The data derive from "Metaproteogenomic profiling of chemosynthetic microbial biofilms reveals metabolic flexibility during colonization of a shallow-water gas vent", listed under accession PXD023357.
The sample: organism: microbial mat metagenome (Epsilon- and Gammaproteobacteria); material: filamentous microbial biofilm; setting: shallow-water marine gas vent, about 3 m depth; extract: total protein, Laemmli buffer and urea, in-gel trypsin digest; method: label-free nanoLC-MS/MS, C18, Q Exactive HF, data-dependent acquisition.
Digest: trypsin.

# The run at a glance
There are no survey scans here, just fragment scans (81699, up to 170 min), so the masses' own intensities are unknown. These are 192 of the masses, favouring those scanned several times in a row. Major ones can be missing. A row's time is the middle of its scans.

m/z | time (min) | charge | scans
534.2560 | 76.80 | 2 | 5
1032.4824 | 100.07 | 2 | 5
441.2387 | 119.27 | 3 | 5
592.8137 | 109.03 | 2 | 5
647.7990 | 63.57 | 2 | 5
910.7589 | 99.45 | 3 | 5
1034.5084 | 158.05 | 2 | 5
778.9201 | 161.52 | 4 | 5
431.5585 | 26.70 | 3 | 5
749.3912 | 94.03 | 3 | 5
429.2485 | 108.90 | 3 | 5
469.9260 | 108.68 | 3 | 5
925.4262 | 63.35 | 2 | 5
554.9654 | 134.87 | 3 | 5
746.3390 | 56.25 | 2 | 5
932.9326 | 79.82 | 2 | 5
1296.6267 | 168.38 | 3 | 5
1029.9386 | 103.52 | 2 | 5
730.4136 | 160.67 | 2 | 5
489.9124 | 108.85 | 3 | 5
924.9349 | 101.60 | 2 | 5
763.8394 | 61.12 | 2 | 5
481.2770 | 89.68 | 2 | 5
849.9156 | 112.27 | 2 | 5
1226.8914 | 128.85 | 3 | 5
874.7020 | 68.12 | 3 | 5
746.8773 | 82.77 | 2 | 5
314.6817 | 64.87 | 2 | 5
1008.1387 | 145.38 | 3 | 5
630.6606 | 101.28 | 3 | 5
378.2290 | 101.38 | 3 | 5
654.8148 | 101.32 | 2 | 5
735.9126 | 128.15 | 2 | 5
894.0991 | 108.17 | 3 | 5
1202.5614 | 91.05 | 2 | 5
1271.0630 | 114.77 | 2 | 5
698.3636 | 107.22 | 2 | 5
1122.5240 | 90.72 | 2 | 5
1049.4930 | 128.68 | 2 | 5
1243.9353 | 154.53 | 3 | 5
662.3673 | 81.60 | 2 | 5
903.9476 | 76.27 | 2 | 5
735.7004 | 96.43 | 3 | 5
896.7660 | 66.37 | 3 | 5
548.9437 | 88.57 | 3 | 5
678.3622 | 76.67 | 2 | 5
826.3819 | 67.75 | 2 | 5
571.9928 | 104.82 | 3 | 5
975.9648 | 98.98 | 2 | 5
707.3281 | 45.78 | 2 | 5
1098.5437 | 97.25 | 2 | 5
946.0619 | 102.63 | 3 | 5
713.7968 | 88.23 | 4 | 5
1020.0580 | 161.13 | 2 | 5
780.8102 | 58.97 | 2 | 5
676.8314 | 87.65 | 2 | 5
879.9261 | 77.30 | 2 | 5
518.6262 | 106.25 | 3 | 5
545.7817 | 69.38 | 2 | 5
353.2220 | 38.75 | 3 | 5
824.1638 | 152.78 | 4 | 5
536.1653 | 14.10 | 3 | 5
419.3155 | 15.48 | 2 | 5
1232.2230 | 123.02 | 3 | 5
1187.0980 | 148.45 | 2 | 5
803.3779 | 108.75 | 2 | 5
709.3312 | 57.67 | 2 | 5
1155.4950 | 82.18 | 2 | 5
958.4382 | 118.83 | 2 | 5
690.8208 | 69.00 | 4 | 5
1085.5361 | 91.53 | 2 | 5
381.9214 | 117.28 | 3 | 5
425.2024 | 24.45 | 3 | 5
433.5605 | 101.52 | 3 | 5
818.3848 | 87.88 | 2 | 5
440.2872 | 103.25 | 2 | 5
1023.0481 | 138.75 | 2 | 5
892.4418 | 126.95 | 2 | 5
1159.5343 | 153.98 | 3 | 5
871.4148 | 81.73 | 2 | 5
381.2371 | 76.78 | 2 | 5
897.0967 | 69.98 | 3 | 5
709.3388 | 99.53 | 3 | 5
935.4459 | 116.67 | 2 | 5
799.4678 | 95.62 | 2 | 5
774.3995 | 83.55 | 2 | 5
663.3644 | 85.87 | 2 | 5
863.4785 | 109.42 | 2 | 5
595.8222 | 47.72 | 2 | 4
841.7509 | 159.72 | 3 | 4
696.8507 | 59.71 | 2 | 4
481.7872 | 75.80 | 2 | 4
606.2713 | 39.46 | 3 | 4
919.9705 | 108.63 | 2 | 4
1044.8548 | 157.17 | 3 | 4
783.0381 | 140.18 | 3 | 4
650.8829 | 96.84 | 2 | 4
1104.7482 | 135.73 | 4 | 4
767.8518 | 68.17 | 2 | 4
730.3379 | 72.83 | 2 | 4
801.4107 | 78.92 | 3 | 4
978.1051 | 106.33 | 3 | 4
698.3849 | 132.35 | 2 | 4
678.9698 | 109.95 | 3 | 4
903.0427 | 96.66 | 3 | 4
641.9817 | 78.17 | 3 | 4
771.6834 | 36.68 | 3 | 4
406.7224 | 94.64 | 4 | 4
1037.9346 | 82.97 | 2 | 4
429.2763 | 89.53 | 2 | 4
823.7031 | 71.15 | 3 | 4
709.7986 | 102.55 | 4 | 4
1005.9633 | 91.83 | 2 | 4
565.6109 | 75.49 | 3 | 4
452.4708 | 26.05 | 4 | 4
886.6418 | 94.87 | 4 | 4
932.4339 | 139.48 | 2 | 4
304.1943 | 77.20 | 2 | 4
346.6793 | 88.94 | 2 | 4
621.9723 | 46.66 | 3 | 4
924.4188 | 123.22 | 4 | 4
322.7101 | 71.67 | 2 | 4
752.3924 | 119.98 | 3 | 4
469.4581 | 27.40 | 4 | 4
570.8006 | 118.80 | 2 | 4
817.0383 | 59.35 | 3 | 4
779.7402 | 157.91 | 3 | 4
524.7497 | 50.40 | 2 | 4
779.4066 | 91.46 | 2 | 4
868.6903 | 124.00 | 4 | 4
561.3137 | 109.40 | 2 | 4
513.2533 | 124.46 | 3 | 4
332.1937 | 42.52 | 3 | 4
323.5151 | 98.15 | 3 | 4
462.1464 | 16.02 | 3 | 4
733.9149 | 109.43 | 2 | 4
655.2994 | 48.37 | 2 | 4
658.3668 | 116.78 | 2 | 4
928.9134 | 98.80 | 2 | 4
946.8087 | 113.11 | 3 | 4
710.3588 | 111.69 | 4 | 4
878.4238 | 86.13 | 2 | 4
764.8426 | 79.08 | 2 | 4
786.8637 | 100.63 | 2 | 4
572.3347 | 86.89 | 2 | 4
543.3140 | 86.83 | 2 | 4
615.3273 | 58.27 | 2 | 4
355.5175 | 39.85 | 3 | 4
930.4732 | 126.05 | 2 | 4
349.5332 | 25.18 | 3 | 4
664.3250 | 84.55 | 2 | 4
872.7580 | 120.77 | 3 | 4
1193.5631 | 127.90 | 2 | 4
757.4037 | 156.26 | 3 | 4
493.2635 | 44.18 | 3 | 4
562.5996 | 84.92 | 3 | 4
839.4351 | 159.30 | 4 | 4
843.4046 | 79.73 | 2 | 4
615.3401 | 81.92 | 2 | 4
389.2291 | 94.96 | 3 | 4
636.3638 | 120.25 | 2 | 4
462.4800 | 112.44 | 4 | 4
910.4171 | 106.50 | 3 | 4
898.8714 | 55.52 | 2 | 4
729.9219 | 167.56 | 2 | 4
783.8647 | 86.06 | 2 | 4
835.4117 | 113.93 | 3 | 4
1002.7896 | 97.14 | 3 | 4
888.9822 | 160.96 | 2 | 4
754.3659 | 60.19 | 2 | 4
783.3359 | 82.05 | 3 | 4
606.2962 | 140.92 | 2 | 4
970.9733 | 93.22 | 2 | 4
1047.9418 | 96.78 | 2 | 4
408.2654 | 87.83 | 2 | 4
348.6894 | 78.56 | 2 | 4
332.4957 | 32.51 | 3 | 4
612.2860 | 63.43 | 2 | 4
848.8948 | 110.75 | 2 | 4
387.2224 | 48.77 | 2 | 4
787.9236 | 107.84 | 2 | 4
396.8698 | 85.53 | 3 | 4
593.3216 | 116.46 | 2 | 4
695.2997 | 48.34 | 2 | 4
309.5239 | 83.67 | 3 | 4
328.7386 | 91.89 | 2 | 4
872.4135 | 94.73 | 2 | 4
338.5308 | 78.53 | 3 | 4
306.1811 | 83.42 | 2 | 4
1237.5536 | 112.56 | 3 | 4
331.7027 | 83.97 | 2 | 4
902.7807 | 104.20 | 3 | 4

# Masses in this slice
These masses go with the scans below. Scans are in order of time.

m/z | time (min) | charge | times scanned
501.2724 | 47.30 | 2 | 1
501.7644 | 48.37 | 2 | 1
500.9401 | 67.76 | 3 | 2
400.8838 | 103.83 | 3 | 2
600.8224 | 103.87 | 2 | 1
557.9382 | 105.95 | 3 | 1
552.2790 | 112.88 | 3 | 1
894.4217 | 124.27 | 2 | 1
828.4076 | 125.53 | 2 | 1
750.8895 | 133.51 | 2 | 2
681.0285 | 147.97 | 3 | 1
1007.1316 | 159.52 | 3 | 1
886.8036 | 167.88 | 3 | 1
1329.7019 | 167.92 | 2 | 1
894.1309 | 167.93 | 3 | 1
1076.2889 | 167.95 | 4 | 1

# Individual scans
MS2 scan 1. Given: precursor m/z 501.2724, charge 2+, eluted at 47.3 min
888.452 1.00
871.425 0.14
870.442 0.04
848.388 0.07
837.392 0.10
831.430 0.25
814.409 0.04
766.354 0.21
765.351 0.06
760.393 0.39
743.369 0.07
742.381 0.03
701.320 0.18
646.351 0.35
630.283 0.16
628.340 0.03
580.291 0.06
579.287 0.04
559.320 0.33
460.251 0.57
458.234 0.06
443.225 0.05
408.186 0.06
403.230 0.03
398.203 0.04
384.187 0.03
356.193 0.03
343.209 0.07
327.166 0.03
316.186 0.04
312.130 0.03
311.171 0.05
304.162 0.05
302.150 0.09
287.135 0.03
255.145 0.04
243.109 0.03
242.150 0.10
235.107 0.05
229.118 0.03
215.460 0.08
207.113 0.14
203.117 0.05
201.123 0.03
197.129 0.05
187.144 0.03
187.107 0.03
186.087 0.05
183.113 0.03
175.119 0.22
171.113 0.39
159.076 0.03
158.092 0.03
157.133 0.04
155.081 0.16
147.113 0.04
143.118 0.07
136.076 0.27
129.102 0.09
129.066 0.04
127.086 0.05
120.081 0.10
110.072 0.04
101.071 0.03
Candidate: IGANSVGVER (0.99)
Peak identities: 101.071 = internal GA-CO; 129.066 = internal GA; 143.118 = a2; 158.092 = y1-NH3; 171.113 = b2; 175.119 = y1; 186.087 = internal AN; 187.107 = internal SV; 201.123 = internal VE-CO; 229.118 = internal VE; 242.150 = b3; 243.109 = internal GAN; 287.135 = y2-NH3; 304.162 = y2; 356.193 = b4; 403.230 = y3; 443.225 = b5; 460.251 = y4; 559.320 = y5; 628.340 = y6-H2O; 646.351 = y6; 742.381 = y7-H2O; 743.369 = y7-NH3; 760.393 = y7; 814.409 = y8-NH3; 831.430 = y8; 870.442 = y9-H2O; 871.425 = y9-NH3; 888.452 = y9

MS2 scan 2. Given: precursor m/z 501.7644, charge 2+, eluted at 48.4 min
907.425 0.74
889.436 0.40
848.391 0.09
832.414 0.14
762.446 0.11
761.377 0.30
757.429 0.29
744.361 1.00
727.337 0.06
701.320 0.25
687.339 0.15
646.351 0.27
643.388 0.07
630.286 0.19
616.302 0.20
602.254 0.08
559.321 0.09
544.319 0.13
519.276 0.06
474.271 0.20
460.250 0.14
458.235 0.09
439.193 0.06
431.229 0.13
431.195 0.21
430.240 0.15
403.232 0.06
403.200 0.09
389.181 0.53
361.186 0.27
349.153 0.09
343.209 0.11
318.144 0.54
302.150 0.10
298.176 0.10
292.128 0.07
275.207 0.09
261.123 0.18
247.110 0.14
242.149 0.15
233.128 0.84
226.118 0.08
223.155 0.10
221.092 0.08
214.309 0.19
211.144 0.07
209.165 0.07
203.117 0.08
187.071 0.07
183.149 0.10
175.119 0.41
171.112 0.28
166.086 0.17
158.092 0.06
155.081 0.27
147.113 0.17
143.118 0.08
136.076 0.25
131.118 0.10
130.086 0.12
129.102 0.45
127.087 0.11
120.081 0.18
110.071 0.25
Against scan 1, this peptide measures about 0.98 Da heavier. Shared peaks include that scan's b2, b3, y1, y3, y4, y5 and y6. Shifted by that mass: scan 1's y7 to 761.377, y8 to 832.414, y9 to 889.436.
Candidate: IGAN(deam)SVGVER (0.99)
Peak identities: 143.118 = a2; 158.092 = y1-NH3; 171.112 = b2; 175.119 = y1; 242.149 = b3; 403.232 = y3; 460.250 = y4; 559.321 = y5; 646.351 = y6; 761.377 = y7; 832.414 = y8; 889.436 = y9

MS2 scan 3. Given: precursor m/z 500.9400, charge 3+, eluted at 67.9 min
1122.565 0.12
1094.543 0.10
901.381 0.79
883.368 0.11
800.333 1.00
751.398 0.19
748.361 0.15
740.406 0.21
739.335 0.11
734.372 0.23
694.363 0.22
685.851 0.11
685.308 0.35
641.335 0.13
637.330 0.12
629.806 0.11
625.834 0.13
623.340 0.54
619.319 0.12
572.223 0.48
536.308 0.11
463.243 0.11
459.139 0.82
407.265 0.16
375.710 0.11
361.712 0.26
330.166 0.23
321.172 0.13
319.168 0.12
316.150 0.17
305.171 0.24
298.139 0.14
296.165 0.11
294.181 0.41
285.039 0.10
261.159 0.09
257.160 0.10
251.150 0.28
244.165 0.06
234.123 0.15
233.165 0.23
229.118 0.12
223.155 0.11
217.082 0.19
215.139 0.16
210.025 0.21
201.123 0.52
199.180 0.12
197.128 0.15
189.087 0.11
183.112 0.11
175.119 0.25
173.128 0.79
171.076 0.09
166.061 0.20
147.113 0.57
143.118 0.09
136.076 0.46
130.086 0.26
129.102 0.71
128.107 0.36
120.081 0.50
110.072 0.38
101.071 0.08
Candidate: IHKEELQSEIFK (0.99)
Peak identities: 101.071 = imm. Q; 110.072 = imm. H; 120.081 = imm. F; 129.102 = y1-H2O; 130.086 = y1-NH3; 147.113 = y1; 223.155 = a2; 251.150 = b2; 294.181 = y2; 319.168 = b5^2+; 330.166 = internal SEI; 375.710 = b6^2+; 407.265 = y3; 463.243 = y11^3+; 536.308 = y4; 619.319 = b5-H2O; 623.340 = y5; 625.834 = y10^2+; 637.330 = b5; 685.851 = y11-NH3^2+; 694.363 = y11^2+; 734.372 = y6-NH3; 751.398 = y6; 1094.543 = b9; 1122.565 = y9

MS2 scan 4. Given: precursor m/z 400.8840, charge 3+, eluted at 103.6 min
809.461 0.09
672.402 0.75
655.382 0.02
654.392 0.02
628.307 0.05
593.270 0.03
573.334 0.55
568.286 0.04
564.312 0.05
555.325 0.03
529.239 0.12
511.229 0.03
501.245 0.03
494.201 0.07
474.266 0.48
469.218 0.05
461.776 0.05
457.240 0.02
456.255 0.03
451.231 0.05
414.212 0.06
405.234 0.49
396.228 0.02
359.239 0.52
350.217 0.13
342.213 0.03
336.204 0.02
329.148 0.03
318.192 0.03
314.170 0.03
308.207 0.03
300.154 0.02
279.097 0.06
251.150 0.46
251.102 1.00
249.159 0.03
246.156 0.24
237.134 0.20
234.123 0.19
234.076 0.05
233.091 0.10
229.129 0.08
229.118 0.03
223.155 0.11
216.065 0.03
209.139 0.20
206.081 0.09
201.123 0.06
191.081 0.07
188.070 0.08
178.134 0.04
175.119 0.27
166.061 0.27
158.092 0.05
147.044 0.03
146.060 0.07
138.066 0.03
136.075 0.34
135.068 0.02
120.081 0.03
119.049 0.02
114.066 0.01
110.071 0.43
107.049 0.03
Candidate: DYIHVVDLAR (0.99)
Peak identities: 110.071 = imm. H; 136.075 = imm. Y; 158.092 = y1-NH3; 175.119 = y1; 201.123 = internal DL-CO; 209.139 = internal HV-CO; 223.155 = internal IH-CO; 229.118 = internal DL; 229.129 = y2-NH3; 237.134 = internal HV; 246.156 = y2; 251.102 = a2; 251.150 = internal IH; 279.097 = b2; 300.154 = internal DLA; 314.170 = internal VVD; 336.204 = internal HVV; 342.213 = y3-NH3; 350.217 = internal IHV; 359.239 = y3; 396.228 = y7-H2O^2+; 405.234 = y7^2+; 414.212 = internal YIH; 451.231 = internal HVVD; 456.255 = y4-H2O; 457.240 = y4-NH3; 461.776 = y8^2+; 474.266 = y4; 501.245 = a4; 511.229 = b4-H2O; 529.239 = b4; 555.325 = y5-H2O; 573.334 = y5; 628.307 = b5; 654.392 = y6-H2O; 655.382 = y6-NH3; 672.402 = y6; 809.461 = y7

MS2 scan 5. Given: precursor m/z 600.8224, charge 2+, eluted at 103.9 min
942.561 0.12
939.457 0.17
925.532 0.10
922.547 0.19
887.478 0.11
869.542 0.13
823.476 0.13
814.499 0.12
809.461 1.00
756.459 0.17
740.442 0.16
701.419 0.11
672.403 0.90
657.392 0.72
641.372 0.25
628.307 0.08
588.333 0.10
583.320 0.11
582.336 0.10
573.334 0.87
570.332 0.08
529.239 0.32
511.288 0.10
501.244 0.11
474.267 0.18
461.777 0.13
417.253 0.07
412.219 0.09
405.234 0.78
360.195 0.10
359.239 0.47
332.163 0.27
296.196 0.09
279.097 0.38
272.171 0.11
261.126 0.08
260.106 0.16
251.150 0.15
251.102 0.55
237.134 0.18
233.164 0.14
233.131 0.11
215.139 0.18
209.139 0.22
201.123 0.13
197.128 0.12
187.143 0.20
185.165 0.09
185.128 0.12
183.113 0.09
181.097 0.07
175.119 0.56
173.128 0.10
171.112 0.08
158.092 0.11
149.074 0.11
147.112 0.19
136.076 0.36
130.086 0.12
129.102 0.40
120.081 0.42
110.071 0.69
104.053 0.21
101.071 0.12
Same neutral mass as scan 4, in a different charge state and at about the same time. Recurring here: that scan's y1, y3, y4, y5, y6, y7, y7^2+ and y8^2+.
Candidate: DYIHVVDLAR (0.99)
Peak identities: 110.071 = imm. H; 136.076 = imm. Y; 158.092 = y1-NH3; 175.119 = y1; 185.128 = internal LA; 209.139 = internal HV-CO; 237.134 = internal HV; 251.102 = a2; 251.150 = internal IH; 279.097 = b2; 359.239 = y3; 405.234 = y7^2+; 461.777 = y8^2+; 474.267 = y4; 501.244 = a4; 529.239 = b4; 573.334 = y5; 628.307 = b5; 672.403 = y6; 809.461 = y7; 922.547 = y8

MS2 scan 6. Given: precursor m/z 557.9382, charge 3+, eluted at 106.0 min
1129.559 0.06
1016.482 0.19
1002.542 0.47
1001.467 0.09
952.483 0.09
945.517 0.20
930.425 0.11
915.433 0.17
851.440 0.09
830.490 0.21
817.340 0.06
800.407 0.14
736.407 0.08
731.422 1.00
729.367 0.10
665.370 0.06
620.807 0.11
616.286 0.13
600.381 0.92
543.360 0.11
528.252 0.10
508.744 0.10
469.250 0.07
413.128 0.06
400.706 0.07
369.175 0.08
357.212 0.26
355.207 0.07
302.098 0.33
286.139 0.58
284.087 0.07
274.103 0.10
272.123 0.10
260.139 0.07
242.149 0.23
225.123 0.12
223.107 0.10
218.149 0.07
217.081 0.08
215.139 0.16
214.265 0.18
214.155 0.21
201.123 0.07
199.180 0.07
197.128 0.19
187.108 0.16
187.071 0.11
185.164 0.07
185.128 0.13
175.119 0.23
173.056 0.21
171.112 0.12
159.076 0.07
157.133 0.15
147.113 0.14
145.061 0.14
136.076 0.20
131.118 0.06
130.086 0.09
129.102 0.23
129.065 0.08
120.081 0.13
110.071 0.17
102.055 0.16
Candidate: N(deam)GELQITDALM(ox)NHAK (0.98)
Peak identities: 102.055 = imm. E; 110.071 = imm. H; 129.102 = y1-H2O; 130.086 = y1-NH3; 145.061 = a2; 147.113 = y1; 173.056 = b2; 201.123 = y2-NH3; 218.149 = y2; 274.103 = a3; 284.087 = b3-H2O; 302.098 = b3; 355.207 = y3; 400.706 = y7^2+; 469.250 = y4; 508.744 = y9^2+; 616.286 = y5; 620.807 = y11-NH3^2+; 665.370 = y6-CH4SO; 729.367 = y6; 736.407 = y7-CH4SO; 800.407 = y7; 851.440 = y8-CH4SO; 915.433 = y8; 952.483 = y9-CH4SO; 1016.482 = y9; 1129.559 = y10

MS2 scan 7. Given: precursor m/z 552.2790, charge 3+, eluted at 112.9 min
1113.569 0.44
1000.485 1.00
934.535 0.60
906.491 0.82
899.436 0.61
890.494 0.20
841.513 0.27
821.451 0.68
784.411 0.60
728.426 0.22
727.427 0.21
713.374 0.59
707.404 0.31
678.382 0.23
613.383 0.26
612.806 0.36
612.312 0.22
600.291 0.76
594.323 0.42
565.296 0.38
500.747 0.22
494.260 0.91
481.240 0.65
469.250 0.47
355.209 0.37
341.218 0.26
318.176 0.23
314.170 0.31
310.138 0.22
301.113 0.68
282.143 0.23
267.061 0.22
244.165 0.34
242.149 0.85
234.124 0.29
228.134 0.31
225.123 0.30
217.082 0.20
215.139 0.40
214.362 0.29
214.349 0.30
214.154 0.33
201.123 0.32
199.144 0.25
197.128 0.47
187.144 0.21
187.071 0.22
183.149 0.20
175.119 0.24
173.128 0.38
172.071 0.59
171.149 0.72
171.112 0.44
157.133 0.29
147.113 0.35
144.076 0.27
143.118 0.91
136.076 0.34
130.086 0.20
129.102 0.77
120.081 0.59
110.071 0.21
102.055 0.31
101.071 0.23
Relative to scan 6, the neutral mass is about 16.98 Da lighter. Recurring here: scan 6's y1, y3 and y4.
Candidate: NGELQITDALMNHAK (0.99)
Peak identities: 101.071 = imm. Q; 102.055 = imm. E; 110.071 = imm. H; 129.102 = y1-H2O; 130.086 = y1-NH3; 144.076 = a2; 147.113 = y1; 172.071 = b2; 201.123 = y2-NH3; 301.113 = b3; 355.209 = y3; 469.250 = y4; 500.747 = y9^2+; 600.291 = y5; 612.312 = y11-H2O^2+; 612.806 = y11-NH3^2+; 713.374 = y6; 784.411 = y7; 899.436 = y8; 1000.485 = y9; 1113.569 = y10

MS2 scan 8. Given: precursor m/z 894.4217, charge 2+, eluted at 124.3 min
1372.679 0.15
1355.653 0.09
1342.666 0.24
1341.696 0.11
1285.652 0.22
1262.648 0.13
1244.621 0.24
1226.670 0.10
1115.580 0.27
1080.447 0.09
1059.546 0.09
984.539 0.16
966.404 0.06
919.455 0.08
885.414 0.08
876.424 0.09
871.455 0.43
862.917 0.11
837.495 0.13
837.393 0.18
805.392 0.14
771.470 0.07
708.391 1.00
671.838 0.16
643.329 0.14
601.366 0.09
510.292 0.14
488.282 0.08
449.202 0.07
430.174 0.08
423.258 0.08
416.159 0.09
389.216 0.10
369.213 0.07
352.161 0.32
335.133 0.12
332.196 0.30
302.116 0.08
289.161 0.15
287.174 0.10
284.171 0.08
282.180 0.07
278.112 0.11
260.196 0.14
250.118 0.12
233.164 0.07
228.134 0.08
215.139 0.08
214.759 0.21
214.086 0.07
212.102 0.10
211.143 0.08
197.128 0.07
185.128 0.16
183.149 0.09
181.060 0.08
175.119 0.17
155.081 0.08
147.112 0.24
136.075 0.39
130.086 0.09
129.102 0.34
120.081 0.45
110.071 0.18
Candidate: GGPGM(ox)QEMLYPTSYLK (0.99)
Peak identities: 129.102 = y1-H2O; 130.086 = y1-NH3; 136.075 = imm. Y; 147.112 = y1; 212.102 = b3; 260.196 = y2; 302.116 = internal PGM(ox); 352.161 = b5-CH4SO; 416.159 = b5; 423.258 = y3; 430.174 = internal PGM(ox)Q; 449.202 = internal YPTS; 510.292 = y4; 708.391 = y6; 837.393 = y14^2+; 871.455 = y7; 885.414 = prec-H2O^2+; 984.539 = y8; 1080.447 = b10; 1115.580 = y9; 1244.621 = y10; 1355.653 = y11-NH3; 1372.679 = y11

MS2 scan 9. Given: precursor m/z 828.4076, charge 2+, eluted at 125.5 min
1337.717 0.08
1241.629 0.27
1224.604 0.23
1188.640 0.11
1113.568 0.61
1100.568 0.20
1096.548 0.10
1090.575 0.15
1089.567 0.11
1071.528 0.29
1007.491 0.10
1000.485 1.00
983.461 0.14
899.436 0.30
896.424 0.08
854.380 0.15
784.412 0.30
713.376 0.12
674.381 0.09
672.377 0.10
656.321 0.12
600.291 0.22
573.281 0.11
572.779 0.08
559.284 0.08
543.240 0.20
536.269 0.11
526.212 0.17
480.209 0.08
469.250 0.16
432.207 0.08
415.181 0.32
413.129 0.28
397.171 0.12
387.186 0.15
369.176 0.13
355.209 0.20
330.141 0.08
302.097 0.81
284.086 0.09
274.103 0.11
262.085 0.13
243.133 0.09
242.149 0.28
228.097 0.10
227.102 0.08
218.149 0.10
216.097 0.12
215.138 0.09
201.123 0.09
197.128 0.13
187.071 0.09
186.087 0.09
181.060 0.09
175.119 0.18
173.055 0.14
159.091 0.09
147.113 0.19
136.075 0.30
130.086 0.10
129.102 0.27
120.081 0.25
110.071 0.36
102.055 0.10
Relative to scan 7, the neutral mass is about 0.99 Da heavier. The peaks in common include scan 7's y3, y4, y5, y6, y7, y8, y9 and y10. Moved by the same mass: that scan's b2 to 173.055, b3 to 302.097.
Candidate: N(deam)GELQITDALMNHAK (0.98)
Peak identities: 102.055 = imm. E; 110.071 = imm. H; 129.102 = y1-H2O; 130.086 = y1-NH3; 147.113 = y1; 173.055 = b2; 187.071 = internal GE; 197.128 = internal IT-H2O; 201.123 = y2-NH3; 215.138 = internal IT; 218.149 = y2; 242.149 = internal LQ; 243.133 = internal EL; 274.103 = a3; 284.086 = b3-H2O; 302.097 = b3; 355.209 = y3; 387.186 = a4; 397.171 = b4-H2O; 415.181 = b4; 469.250 = y4; 526.212 = b5-NH3; 543.240 = b5; 600.291 = y5; 656.321 = b6; 713.376 = y6; 784.412 = y7; 854.380 = b8-H2O; 899.436 = y8; 983.461 = y9-NH3; 1000.485 = y9; 1096.548 = y10-NH3; 1113.568 = y10; 1224.604 = y11-NH3; 1241.629 = y11

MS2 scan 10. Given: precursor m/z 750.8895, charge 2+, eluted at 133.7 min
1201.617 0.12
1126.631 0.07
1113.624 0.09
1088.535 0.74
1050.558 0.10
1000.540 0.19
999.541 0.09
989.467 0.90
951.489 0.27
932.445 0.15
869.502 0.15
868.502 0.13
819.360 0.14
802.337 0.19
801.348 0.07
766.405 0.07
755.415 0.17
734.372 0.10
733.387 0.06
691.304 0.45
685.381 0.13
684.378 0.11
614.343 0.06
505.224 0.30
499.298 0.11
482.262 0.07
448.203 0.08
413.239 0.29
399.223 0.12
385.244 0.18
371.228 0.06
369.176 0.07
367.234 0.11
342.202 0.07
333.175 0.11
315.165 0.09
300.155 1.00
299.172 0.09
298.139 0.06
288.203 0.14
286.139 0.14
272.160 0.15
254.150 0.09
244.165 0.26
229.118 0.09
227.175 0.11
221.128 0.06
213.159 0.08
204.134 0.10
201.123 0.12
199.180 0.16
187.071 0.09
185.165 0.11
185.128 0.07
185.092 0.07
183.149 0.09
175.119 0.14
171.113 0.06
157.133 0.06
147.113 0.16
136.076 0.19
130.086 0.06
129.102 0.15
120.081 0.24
Candidate: ADLIVGLQWGDEGK (0.98)
Peak identities: 129.102 = y1-H2O; 130.086 = y1-NH3; 147.113 = y1; 171.113 = internal GL; 185.165 = internal IV-CO; 187.071 = b2; 199.180 = internal LI-CO; 201.123 = internal DL-CO; 204.134 = y2; 213.159 = internal IV; 227.175 = internal LI; 229.118 = internal DL; 272.160 = a3; 299.172 = internal GLQ; 300.155 = b3; 315.165 = y3-H2O; 333.175 = y3; 342.202 = internal DLI; 385.244 = a4; 413.239 = b4; 448.203 = y4; 505.224 = y5; 691.304 = y6; 801.348 = y7-H2O; 802.337 = y7-NH3; 819.360 = y7; 932.445 = y8; 989.467 = y9; 1088.535 = y10; 1201.617 = y11

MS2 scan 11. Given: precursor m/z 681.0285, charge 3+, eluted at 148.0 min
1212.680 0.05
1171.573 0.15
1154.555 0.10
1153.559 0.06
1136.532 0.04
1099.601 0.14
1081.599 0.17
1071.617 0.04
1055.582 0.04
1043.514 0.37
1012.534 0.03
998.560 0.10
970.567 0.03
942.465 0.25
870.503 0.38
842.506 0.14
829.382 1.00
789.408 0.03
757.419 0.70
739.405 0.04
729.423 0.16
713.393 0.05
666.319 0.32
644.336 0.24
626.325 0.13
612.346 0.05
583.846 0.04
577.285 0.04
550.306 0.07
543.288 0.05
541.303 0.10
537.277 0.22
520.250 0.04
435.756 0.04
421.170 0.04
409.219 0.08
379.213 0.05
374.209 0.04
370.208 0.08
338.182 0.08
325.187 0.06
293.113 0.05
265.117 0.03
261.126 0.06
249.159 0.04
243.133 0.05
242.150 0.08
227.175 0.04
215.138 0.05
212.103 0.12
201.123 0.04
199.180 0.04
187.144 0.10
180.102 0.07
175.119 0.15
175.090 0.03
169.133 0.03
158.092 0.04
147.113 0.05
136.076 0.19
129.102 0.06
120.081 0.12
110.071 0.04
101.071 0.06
Candidate: DRTGLTLLQTIYEQAYR (0.99)
Peak identities: 101.071 = imm. Q; 136.076 = imm. Y; 158.092 = y1-NH3; 175.119 = y1; 187.144 = internal LT-CO; 199.180 = internal LL-CO; 215.138 = internal LT; 227.175 = internal LL; 242.150 = internal LQ; 265.117 = internal YE-CO; 293.113 = internal YE; 338.182 = y2; 370.208 = b7-H2O^2+; 379.213 = b7^2+; 409.219 = y3; 421.170 = internal YEQ; 435.756 = b8^2+; 520.250 = y4-NH3; 537.277 = y4; 541.303 = b10-H2O^2+; 543.288 = b5; 550.306 = b10^2+; 577.285 = y9-H2O^2+; 626.325 = b6-H2O; 644.336 = b6; 666.319 = y5; 729.423 = a7; 739.405 = b7-H2O; 757.419 = b7; 829.382 = y6; 842.506 = a8; 870.503 = b8; 942.465 = y7; 970.567 = a9; 998.560 = b9; 1043.514 = y8; 1071.617 = a10; 1081.599 = b10-H2O; 1099.601 = b10; 1153.559 = y9-H2O; 1154.555 = y9-NH3; 1171.573 = y9

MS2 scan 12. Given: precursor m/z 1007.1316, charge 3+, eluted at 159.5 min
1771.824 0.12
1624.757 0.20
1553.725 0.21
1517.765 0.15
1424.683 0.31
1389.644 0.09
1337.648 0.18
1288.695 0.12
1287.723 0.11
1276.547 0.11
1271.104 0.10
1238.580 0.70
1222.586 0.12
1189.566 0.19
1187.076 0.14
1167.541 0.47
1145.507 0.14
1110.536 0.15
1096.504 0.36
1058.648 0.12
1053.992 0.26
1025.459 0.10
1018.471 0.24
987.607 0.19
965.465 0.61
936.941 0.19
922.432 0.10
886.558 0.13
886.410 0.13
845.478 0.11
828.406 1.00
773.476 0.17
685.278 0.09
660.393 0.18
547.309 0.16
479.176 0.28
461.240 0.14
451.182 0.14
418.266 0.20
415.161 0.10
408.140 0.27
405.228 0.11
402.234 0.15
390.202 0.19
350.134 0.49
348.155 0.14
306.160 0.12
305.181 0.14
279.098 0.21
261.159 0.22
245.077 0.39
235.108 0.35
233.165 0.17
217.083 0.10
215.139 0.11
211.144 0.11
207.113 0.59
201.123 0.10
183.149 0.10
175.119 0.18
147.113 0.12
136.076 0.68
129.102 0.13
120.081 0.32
Candidate: AYDEYGTLAYTFAESVAAMHPYYVMR (0.90)
Peak identities: 120.081 = imm. F; 136.076 = imm. Y; 175.119 = y1; 207.113 = a2; 215.139 = internal TL; 217.083 = internal ES; 235.108 = b2; 245.077 = internal DE; 279.098 = internal YD; 306.160 = y2; 348.155 = internal FAE; 350.134 = b3; 405.228 = y3; 408.140 = internal YDE; 451.182 = a4; 479.176 = b4; 828.406 = y6; 886.410 = y15^2+; 936.941 = y16^2+; 965.465 = y7; 1018.471 = y17^2+; 1053.992 = y18^2+; 1096.504 = y8; 1110.536 = y19^2+; 1167.541 = y9; 1189.566 = y21^2+; 1238.580 = y10; 1271.104 = y22^2+; 1337.648 = y11; 1424.683 = y12; 1553.725 = y13; 1624.757 = y14; 1771.824 = y15

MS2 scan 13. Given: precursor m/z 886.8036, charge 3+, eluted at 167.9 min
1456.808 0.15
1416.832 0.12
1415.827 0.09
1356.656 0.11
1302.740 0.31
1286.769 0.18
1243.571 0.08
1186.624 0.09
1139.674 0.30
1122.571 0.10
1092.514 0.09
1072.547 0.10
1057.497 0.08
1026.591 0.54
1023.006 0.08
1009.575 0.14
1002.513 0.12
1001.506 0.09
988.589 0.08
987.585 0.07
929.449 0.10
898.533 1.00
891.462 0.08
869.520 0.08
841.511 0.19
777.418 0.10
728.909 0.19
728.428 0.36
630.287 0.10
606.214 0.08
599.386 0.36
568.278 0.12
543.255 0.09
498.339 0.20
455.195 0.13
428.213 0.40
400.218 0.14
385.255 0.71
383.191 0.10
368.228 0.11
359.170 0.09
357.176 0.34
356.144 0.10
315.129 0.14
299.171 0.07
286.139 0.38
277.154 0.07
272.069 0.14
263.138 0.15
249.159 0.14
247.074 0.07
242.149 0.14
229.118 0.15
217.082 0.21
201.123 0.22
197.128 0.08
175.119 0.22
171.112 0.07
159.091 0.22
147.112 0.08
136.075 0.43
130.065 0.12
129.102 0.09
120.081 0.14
Candidate: DLGAAPSPFNSWLYIQGLETLPLR (0.99)
Peak identities: 120.081 = imm. F; 136.075 = imm. Y; 159.091 = imm. W; 171.112 = internal LG; 175.119 = y1; 201.123 = a2; 229.118 = b2; 242.149 = internal IQ; 249.159 = internal LY-CO; 277.154 = internal LY; 286.139 = b3; 299.171 = internal IQG; 357.176 = b4; 359.170 = internal PFN; 368.228 = y3-NH3; 385.255 = y3; 400.218 = a5; 428.213 = b5; 498.339 = y4; 543.255 = internal PSPFN; 599.386 = y5; 630.287 = internal PSPFNS; 728.428 = y6; 841.511 = y7; 898.533 = y8; 1026.591 = y9; 1057.497 = b11; 1139.674 = y10; 1243.571 = b12; 1302.740 = y11; 1356.656 = b13; 1415.827 = y12; 1416.832 = y12 13C

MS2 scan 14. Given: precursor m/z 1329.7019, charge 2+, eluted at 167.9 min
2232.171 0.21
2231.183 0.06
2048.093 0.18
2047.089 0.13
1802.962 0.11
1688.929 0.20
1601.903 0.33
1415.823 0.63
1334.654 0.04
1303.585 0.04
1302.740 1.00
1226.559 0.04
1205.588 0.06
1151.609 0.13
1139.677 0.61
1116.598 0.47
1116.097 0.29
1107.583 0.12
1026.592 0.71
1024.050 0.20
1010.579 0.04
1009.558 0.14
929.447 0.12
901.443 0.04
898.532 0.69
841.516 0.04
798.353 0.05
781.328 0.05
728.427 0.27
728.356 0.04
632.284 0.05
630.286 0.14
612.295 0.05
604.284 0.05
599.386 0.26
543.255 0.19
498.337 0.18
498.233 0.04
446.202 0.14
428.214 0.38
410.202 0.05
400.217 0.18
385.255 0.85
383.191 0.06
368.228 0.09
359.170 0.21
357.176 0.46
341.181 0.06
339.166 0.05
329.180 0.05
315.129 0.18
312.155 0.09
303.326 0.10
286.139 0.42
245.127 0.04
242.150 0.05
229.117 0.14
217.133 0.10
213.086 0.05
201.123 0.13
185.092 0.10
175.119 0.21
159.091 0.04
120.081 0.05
Same neutral mass as scan 13, in a different charge state and at about the same time. The peaks in common include that scan's y5, y6, y7, y8, y9, y10, y11 and y12.
Candidate: DLGAAPSPFNSWLYIQGLETLPLR (0.99)
Peak identities: 120.081 = imm. F; 159.091 = imm. W; 175.119 = y1; 185.092 = internal PS; 201.123 = a2; 217.133 = internal PF-CO; 229.117 = b2; 242.150 = internal IQ; 245.127 = internal PF; 286.139 = b3; 329.180 = a4; 339.166 = b4-H2O; 357.176 = b4; 359.170 = internal PFN; 368.228 = y3-NH3; 385.255 = y3; 400.217 = a5; 410.202 = b5-H2O; 428.214 = b5; 446.202 = internal SPFN; 498.337 = y4; 543.255 = internal PSPFN; 599.386 = y5; 612.295 = b7; 630.286 = internal PSPFNS; 632.284 = internal PFNSW; 728.427 = y6; 841.516 = y7; 898.532 = y8; 1009.558 = y9-NH3; 1024.050 = y17^2+; 1026.592 = y9; 1107.583 = y19-NH3^2+; 1116.097 = y19^2+; 1116.598 = y19^2+ 13C; 1139.677 = y10; 1151.609 = y20^2+; 1302.740 = y11; 1415.823 = y12; 1601.903 = y13; 1688.929 = y14; 1802.962 = y15; 2047.089 = y17; 2048.093 = y17 13C; 2231.183 = y19

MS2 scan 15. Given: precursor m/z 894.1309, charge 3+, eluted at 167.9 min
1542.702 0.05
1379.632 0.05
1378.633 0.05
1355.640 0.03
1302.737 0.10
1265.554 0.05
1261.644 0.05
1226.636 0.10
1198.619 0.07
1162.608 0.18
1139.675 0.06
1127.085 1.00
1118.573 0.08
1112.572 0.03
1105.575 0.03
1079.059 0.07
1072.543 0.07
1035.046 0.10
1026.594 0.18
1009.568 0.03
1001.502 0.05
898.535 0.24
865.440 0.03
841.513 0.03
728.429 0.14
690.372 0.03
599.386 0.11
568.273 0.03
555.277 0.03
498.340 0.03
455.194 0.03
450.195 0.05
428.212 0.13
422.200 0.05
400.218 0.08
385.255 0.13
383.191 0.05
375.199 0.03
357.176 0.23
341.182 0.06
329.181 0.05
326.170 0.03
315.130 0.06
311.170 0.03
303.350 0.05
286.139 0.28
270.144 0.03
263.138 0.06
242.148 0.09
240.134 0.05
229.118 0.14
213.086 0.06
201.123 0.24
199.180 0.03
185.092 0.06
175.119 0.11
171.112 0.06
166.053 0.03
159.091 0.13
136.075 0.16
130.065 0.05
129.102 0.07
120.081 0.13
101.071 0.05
Candidate: unassigned

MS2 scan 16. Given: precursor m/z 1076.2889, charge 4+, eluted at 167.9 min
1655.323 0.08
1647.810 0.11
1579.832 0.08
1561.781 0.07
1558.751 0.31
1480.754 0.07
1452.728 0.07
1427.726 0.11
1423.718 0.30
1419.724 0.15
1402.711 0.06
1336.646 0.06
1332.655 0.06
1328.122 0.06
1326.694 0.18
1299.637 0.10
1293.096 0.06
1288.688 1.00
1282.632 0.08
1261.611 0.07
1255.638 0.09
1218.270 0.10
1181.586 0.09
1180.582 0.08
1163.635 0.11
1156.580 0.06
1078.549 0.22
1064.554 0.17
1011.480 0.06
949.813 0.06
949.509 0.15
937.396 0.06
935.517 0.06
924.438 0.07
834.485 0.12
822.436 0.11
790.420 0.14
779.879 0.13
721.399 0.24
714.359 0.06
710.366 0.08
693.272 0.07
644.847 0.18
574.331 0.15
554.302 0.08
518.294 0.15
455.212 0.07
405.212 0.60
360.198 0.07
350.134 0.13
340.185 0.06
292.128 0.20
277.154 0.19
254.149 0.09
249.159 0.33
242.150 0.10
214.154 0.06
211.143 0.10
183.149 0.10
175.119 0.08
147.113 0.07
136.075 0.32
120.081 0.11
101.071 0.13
Candidate: IYELMNAVDEYIPEPVRETDKDFLMPIEDIFTIQGR as its M+2 isotope (0.85)
Peak identities: 101.071 = imm. Q; 120.081 = imm. F; 136.075 = imm. Y; 175.119 = y1; 183.149 = internal IP-CO; 211.143 = internal IP; 214.154 = internal IQ-CO; 242.150 = internal IQ; 249.159 = a2; 277.154 = b2; 340.185 = internal IPE; 360.198 = y3; 455.212 = internal PIED; 574.331 = y5; 644.847 = y11^2+; 710.366 = y12^2+; 721.399 = y6; 834.485 = y7; 949.509 = y8; 1078.549 = y9; 1288.688 = y11; 1402.711 = y12-NH3; 1419.724 = y12; 1423.718 = y24^2+; 1561.781 = y26^2+

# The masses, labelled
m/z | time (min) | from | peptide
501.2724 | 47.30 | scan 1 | IGANSVGVER
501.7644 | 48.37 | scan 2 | IGAN(deam)SVGVER
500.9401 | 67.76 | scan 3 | IHKEELQSEIFK
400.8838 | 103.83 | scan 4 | DYIHVVDLAR
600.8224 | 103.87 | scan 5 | DYIHVVDLAR
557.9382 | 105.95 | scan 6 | N(deam)GELQITDALM(ox)NHAK
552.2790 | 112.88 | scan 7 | NGELQITDALMNHAK
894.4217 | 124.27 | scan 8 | GGPGM(ox)QEMLYPTSYLK
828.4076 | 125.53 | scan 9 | N(deam)GELQITDALMNHAK
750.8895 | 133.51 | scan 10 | ADLIVGLQWGDEGK
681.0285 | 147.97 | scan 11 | DRTGLTLLQTIYEQAYR
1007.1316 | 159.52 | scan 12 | AYDEYGTLAYTFAESVAAMHPYYVMR
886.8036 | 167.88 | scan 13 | DLGAAPSPFNSWLYIQGLETLPLR
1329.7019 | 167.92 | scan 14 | DLGAAPSPFNSWLYIQGLETLPLR
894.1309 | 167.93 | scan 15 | not assigned
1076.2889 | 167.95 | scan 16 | IYELMNAVDEYIPEPVRETDKDFLMPIEDIFTIQGR as its M+2 isotope